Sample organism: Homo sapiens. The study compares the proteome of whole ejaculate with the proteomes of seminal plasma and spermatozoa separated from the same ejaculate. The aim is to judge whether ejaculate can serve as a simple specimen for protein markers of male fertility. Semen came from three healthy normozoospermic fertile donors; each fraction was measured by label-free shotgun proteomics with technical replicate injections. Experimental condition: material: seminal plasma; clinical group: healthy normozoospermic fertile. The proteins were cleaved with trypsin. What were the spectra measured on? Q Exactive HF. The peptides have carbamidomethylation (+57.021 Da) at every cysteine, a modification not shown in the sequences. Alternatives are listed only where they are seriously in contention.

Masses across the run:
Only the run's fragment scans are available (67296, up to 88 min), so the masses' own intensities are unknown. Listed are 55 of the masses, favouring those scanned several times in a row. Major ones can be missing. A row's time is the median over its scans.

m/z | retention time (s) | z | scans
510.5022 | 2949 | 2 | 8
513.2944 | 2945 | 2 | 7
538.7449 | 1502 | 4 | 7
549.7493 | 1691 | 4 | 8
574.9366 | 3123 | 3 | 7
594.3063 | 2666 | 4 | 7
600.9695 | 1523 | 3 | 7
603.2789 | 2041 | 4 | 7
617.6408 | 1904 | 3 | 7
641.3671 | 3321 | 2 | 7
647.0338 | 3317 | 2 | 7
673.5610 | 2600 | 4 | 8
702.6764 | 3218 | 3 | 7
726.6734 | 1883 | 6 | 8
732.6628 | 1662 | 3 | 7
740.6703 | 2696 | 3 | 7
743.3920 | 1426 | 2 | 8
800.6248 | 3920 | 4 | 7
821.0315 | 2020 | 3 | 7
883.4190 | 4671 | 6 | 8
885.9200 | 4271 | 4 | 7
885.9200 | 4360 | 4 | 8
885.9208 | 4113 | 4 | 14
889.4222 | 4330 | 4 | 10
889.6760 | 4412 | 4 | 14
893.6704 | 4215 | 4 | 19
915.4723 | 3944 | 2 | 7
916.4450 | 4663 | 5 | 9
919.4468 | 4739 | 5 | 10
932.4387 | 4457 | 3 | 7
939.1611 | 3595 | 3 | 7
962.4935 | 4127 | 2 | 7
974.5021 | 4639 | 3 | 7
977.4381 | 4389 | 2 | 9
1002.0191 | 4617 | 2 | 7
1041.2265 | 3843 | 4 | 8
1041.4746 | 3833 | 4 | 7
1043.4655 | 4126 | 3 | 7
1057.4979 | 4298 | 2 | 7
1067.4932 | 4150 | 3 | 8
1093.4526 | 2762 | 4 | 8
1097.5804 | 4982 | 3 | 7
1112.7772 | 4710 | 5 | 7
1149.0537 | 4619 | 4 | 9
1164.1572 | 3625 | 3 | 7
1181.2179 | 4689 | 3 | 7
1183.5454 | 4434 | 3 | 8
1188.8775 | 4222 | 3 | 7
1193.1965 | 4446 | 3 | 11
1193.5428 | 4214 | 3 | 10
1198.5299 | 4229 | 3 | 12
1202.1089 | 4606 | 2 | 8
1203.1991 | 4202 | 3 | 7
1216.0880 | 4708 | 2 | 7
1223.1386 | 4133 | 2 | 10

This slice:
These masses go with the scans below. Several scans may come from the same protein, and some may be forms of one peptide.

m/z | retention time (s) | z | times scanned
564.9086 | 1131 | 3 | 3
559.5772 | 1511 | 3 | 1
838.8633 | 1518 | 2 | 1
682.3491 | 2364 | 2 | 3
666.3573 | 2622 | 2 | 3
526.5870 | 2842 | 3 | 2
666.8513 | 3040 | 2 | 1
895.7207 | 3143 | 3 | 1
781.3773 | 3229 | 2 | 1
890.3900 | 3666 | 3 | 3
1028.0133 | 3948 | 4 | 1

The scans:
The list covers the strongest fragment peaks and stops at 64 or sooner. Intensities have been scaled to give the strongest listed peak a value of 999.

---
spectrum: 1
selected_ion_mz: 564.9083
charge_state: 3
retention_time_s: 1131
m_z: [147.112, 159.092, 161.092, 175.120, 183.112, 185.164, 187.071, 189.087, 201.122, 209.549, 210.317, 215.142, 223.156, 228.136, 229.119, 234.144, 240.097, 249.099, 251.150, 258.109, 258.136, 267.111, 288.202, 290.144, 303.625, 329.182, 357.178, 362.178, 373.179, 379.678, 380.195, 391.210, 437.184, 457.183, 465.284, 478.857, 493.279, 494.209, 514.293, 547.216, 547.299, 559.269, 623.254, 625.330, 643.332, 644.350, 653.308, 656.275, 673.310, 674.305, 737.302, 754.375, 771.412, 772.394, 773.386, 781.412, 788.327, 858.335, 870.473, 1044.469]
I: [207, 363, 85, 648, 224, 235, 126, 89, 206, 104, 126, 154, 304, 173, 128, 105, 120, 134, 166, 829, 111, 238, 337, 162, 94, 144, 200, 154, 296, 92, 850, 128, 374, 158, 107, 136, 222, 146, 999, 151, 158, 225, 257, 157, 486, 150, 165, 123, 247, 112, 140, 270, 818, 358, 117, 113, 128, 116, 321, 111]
Candidate: IEHICTSDNWM[+15.9949]DR (prob. 99%)
Fragment matches:
175.120: y1
290.144: y2
437.184: y3
623.254: y4
737.302: y5
380.195: b3
493.279: b4
653.308: b5
303.625: y4-NH3(2+)
673.310: y5-CH4SO
362.178: b3-H2O
215.142: a2
465.284: a4
159.092: imm W

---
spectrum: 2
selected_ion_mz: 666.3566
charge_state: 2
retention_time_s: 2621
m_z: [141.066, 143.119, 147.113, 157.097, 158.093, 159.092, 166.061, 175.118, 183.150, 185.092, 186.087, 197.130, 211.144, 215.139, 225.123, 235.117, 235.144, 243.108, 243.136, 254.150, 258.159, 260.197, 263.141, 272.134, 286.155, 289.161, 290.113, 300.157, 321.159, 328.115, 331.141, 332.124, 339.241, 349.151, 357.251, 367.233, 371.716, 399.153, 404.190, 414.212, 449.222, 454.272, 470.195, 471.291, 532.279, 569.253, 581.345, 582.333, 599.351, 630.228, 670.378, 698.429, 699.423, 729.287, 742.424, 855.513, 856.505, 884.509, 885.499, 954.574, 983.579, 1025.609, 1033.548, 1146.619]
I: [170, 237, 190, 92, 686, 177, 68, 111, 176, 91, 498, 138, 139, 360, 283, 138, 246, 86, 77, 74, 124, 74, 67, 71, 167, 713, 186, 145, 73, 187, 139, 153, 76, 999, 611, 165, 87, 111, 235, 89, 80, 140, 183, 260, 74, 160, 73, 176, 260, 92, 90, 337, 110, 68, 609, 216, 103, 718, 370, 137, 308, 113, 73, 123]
Candidate: NAYVWVQNPLK (prob. 99%)
Fragment matches:
147.113: y1
260.197: y2
357.251: y3
471.291: y4
599.351: y5
698.429: y6
884.509: y7
983.579: y8
1146.619: y9
186.087: b2
349.151: b3
339.241: y3-H2O
454.272: y4-NH3
582.333: y5-NH3
331.141: b3-H2O
332.124: b3-NH3
158.093: a2
321.159: a3
183.150: PL-CO internal
211.144: PL internal
235.144: YV-CO internal
243.108: QN internal
258.159: VW-CO internal
263.141: YV internal
286.155: VW internal
414.212: WVQ internal
449.222: YVW internal
159.092: imm W

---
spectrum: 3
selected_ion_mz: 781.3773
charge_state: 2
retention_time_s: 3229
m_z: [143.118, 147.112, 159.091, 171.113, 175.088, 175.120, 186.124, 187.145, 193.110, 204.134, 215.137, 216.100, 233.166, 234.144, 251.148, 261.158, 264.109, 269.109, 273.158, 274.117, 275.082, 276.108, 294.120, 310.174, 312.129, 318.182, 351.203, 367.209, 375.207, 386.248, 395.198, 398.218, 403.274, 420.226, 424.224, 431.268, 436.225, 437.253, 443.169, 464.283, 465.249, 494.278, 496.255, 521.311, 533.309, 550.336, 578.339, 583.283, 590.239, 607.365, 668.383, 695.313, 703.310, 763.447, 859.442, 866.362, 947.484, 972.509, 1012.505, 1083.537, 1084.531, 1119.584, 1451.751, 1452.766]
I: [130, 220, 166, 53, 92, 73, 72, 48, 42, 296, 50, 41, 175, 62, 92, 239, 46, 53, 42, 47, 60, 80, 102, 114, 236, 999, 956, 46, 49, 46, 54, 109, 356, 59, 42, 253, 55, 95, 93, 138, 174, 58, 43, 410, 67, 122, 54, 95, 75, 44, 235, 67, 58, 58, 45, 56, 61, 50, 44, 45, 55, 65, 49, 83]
Candidate: SSHMFIYISWYK (prob. 99%)
Fragment matches:
147.112: y1
310.174: y2
496.255: y3
583.283: y4
859.442: y6
972.509: y7
1119.584: y8
312.129: b3
443.169: b4
590.239: b5
703.310: b6
294.120: b3-H2O
159.091: imm W

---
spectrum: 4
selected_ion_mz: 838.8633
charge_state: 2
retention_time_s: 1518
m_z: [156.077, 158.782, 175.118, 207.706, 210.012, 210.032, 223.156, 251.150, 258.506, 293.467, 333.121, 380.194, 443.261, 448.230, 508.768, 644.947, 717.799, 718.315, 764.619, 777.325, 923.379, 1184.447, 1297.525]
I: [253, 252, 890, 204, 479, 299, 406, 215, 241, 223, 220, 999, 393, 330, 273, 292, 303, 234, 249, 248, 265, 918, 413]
Candidate: IEHICTSDNWMDR (prob. 90%)
Fragment matches:
175.118: y1
923.379: y7
1184.447: y9
1297.525: y10
717.799: y11(2+)
380.194: b3
223.156: HI-CO internal
251.150: HI internal

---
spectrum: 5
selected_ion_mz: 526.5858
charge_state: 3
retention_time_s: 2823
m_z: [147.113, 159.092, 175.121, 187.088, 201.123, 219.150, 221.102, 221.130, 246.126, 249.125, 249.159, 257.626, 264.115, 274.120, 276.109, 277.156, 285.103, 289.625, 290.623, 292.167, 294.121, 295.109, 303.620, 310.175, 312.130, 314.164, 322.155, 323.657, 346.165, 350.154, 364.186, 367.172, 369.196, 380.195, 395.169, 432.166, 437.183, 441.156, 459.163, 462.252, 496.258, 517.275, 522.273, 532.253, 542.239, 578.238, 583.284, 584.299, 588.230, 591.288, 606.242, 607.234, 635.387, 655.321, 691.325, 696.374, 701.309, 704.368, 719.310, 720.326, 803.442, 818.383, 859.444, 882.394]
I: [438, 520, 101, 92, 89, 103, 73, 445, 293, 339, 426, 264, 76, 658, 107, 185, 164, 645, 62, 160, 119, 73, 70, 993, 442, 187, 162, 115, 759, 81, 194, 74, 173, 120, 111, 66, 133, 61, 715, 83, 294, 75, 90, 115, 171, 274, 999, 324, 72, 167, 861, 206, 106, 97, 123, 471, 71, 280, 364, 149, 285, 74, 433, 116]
Compared with scan 3, this peptide measures about 16.00 Da heavier. The peaks in common include scan 3's b3, y1, y2, y3, y4 and y6. Moved by the same mass: scan 3's b4 to 459.163, b5 to 606.242, b6 to 719.310.
Candidate: SSHM[+15.9949]FIYISWYK (prob. 99%)
Fragment matches:
147.113: y1
310.175: y2
496.258: y3
583.284: y4
696.374: y5
859.444: y6
312.130: b3
459.163: b4
606.242: b5
303.620: b5(2+)
719.310: b6
882.394: b7
292.167: y2-H2O
294.121: b3-H2O
395.169: b4-CH4SO
441.156: b4-H2O
542.239: b5-CH4SO
588.230: b5-H2O
655.321: b6-CH4SO
701.309: b6-H2O
818.383: b7-CH4SO
578.238: a5
691.325: a6
201.123: IS internal
246.126: SW-CO internal
249.159: IY-CO internal
274.120: SW internal
277.156: IY internal
285.103: HM[+15.9949] internal
295.109: M[+15.9949]F internal
364.186: YIS internal
437.183: SWY internal
159.092: imm W

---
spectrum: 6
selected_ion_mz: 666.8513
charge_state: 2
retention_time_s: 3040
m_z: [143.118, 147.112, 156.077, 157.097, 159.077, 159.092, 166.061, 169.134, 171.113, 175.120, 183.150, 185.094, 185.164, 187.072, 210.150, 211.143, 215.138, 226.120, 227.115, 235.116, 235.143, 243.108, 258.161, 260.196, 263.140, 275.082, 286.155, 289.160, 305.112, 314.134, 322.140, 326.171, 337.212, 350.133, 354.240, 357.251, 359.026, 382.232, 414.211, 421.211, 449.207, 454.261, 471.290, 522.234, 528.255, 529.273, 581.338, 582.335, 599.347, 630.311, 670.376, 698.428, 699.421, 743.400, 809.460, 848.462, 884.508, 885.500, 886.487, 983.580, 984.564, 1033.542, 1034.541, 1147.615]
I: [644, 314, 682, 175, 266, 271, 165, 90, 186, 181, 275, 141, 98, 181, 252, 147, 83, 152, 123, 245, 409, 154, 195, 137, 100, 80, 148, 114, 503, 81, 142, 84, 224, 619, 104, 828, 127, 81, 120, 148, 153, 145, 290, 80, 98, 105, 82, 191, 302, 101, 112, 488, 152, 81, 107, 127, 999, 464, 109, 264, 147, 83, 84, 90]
Against scan 2, this peptide measures about 0.99 Da heavier. The peaks in common include scan 2's y1, y2, y3, y4, y5, y6, y7 and y8. Shifted by that mass: that scan's b2 to 187.072, b3 to 350.133.
Candidate: N[+0.9840]AYVWVQNPLK (prob. 98%)
Fragment matches:
147.112: y1
260.196: y2
357.251: y3
471.290: y4
599.347: y5
698.428: y6
884.508: y7
983.580: y8
187.072: b2
350.133: b3
449.207: b4
454.261: y4-NH3
582.335: y5-NH3
159.077: a2
322.140: a3
421.211: a4
183.150: PL-CO internal
211.143: PL internal
235.143: YV-CO internal
243.108: QN internal
258.161: VW-CO internal
263.140: YV internal
286.155: VW internal
414.211: WVQ internal
528.255: WVQN internal
159.092: imm W

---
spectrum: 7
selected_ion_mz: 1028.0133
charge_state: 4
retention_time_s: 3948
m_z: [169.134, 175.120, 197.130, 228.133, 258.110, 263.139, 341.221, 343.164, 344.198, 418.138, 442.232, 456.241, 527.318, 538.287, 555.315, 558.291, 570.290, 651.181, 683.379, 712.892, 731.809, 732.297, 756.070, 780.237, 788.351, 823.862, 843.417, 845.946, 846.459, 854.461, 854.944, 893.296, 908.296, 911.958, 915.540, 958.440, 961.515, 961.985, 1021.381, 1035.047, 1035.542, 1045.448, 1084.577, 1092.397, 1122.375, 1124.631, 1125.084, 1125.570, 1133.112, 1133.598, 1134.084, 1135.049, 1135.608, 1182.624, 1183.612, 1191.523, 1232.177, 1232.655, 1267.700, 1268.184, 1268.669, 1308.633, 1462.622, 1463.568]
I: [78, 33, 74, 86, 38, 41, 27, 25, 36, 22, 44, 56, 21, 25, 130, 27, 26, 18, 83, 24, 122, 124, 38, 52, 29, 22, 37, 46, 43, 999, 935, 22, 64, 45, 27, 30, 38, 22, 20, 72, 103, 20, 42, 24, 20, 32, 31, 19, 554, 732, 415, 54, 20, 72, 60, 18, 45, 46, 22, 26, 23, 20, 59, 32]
Candidate: LNLDVQCDSCQELAVVPVFVDPGEESHRPFVVVQAR (prob. 99%)
Fragment matches:
175.120: y1
915.540: y8
712.892: y12(2+)
854.461: y15(2+)
911.958: y16(2+)
961.515: y17(2+)
1035.047: y18(2+)
1084.577: y19(2+)
1133.112: y20(2+)
1182.624: y21(2+)
1232.177: y22(2+)
1267.700: y23(2+)
228.133: b2
341.221: b3
456.241: b4
555.315: b5
683.379: b6
843.417: b7
958.440: b8
1045.448: b9
1462.622: b12
845.946: y15-NH3(2+)
538.287: b5-NH3
169.134: VP-CO internal
197.130: VP internal
258.110: QE internal
343.164: NLD internal
344.198: PVF internal
442.232: NLDV internal
1035.542: y18(2+) isotope

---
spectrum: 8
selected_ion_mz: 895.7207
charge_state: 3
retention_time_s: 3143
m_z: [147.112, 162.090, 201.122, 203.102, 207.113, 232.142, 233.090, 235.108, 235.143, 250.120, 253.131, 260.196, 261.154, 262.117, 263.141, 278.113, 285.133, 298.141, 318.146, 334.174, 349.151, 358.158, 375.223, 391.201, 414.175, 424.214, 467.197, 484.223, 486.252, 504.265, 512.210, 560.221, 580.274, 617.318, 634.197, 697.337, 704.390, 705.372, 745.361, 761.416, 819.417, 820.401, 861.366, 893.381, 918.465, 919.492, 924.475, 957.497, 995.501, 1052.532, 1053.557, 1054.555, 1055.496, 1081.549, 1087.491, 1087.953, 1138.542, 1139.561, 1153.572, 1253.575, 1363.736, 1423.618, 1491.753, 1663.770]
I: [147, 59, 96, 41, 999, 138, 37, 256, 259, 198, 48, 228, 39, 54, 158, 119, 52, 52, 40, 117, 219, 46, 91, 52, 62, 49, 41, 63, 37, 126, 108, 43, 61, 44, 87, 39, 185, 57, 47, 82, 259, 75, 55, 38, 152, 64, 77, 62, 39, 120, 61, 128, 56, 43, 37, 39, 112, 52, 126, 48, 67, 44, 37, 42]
Candidate: SFNYIEFHCSM[+15.9949]DGYVDSIEDLK (prob. 99%)
Fragment matches:
147.112: y1
260.196: y2
375.223: y3
504.265: y4
704.390: y6
819.417: y7
918.465: y8
1081.549: y9
1138.542: y10
1253.575: y11
1087.491: y18(2+)
235.108: b2
349.151: b3
512.210: b4
486.252: y4-H2O
207.113: a2
201.122: SI internal
235.143: YV-CO internal
250.120: NY-CO internal
262.117: FN internal
263.141: YV internal
278.113: NY internal
285.133: FH internal
358.158: IED internal
414.175: EFH internal

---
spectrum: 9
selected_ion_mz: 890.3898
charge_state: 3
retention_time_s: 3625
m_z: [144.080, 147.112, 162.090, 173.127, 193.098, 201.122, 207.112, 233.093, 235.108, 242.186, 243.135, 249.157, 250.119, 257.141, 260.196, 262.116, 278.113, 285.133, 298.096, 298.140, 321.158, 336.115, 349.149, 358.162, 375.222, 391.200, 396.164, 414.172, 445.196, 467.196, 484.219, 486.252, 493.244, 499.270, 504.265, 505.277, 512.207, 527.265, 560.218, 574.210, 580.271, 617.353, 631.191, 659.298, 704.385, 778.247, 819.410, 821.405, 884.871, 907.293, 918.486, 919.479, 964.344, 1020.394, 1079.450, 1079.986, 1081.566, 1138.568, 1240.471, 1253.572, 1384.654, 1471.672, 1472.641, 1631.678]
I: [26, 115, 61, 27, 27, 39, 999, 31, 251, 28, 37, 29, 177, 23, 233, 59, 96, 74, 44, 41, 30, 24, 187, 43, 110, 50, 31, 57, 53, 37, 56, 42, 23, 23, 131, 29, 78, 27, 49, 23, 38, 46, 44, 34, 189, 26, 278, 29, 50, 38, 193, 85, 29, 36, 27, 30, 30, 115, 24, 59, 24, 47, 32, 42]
Against scan 8, this peptide measures about 15.99 Da lighter. Recurring here: scan 8's y1, y2, y3, y4, y6, y7, y8 and y11.
Candidate: SFNYIEFHCSMDGYVDSIEDLK (prob. 99%)
Fragment matches:
147.112: y1
260.196: y2
375.222: y3
504.265: y4
617.353: y5
704.385: y6
819.410: y7
918.486: y8
1138.568: y10
1253.572: y11
1384.654: y12
1471.672: y13
1631.678: y14
884.871: y15(2+)
235.108: b2
349.149: b3
512.207: b4
242.186: y2-H2O
486.252: y4-H2O
207.112: a2
321.158: a3
484.219: a4
173.127: SI-CO internal
201.122: SI internal
243.135: IE internal
250.119: NY-CO internal
257.141: FH-CO internal
262.116: FN internal
278.113: NY internal
285.133: FH internal
298.096: HC internal
358.162: IED internal
574.210: EFHC internal

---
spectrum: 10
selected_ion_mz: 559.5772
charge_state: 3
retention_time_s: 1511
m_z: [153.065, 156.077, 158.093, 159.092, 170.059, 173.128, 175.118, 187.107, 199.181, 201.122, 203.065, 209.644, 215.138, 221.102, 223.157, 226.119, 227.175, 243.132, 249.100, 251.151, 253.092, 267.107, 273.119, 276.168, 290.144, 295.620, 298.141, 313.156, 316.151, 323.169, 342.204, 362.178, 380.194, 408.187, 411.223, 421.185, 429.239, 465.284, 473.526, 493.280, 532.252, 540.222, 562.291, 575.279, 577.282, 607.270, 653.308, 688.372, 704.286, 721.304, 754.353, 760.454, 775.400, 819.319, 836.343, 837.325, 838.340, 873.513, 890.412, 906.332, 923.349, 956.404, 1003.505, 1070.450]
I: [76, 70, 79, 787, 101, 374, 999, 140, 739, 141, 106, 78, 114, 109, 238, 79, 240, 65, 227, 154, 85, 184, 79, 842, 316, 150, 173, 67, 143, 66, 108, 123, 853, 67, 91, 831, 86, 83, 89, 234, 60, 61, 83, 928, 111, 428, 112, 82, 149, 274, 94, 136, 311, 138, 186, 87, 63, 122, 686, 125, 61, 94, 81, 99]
Relative to scan 1, this peptide measures about 15.99 Da lighter. The peaks in common include scan 1's b3, b4, b5, y1 and y2. Moved by the same mass: that scan's y3 to 421.185, y4 to 607.270, y5 to 721.304.
Candidate: IEHICTSDNWMDR (prob. 99%)
Fragment matches:
175.118: y1
290.144: y2
421.185: y3
607.270: y4
721.304: y5
836.343: y6
923.349: y7
243.132: b2
380.194: b3
493.280: b4
653.308: b5
754.353: b6
956.404: b8
1070.450: b9
158.093: y1-NH3
273.119: y2-NH3
295.620: y4-NH3(2+)
704.286: y5-NH3
819.319: y6-NH3
906.332: y7-NH3
362.178: b3-H2O
215.138: a2
203.065: SD internal
223.157: HI-CO internal
251.151: HI internal
267.107: EH internal
540.222: EHIC internal
159.092: imm W
Likely co-fragmented peptide: LLDSLPSDTR (2+), giving b2 227.175, y2 276.168, b3 342.204, y5 575.279, y8 890.412, y9 1003.505

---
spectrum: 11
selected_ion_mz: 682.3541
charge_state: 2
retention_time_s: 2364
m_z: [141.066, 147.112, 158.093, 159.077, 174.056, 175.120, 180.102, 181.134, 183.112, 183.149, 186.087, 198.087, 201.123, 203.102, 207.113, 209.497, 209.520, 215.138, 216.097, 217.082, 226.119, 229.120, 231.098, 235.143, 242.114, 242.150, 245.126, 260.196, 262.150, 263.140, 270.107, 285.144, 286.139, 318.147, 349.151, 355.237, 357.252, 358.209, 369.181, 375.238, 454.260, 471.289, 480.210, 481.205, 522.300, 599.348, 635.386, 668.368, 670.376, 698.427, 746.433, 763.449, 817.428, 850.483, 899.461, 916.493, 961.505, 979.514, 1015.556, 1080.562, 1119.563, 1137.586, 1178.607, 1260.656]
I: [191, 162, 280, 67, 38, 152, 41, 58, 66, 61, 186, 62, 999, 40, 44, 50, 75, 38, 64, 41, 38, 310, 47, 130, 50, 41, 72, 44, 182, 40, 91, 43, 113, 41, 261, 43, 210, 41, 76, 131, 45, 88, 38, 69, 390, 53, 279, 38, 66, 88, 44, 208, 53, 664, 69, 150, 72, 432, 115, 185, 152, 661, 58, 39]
Compared with scan 2, this peptide measures about 32.00 Da heavier. Shared peaks include scan 2's b2, b3, y1, y2, y3, y4, y5 and y6. Moved by the same mass: scan 2's y7 to 916.493, y8 to 1015.556, y9 to 1178.607.
Candidate: NAYVW[+31.9898]VQNPLK (prob. 90%)
Fragment matches:
147.112: y1
260.196: y2
357.252: y3
471.289: y4
599.348: y5
698.427: y6
916.493: y7
1015.556: y8
1178.607: y9
186.087: b2
349.151: b3
454.260: y4-NH3
899.461: y7-NH3
158.093: a2
481.205: YVW[+31.9898] internal

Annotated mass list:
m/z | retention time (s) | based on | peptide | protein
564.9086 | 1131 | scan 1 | IEHICTSDNWM[+15.9949]DR | EDDM3B
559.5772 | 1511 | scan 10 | IEHICTSDNWMDR | EDDM3B
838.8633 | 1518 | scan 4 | IEHICTSDNWMDR | EDDM3B
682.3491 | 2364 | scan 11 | NAYVW[+31.9898]VQNPLK | EDDM3B
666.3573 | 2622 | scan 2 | NAYVWVQNPLK | EDDM3B
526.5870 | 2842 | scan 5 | SSHM[+15.9949]FIYISWYK | EDDM3B
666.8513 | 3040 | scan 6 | N[+0.9840]AYVWVQNPLK | EDDM3B
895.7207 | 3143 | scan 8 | SFNYIEFHCSM[+15.9949]DGYVDSIEDLK | EDDM3B
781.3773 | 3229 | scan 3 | SSHMFIYISWYK | EDDM3B
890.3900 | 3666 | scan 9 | SFNYIEFHCSMDGYVDSIEDLK | EDDM3B
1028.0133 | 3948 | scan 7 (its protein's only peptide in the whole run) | LNLDVQCDSCQELAVVPVFVDPGEESHRPFVVVQAR | INHBB (rests on one peptide)

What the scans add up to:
- Scans 1, 2, 3, 4, 5, 6, 8, 9, 10 and 11: 4 peptides of Epididymal secretory protein E3-beta (EDDM3B, P56851). These scans cover residues 64-88, 91-101 and 119-140 of its 147 residues.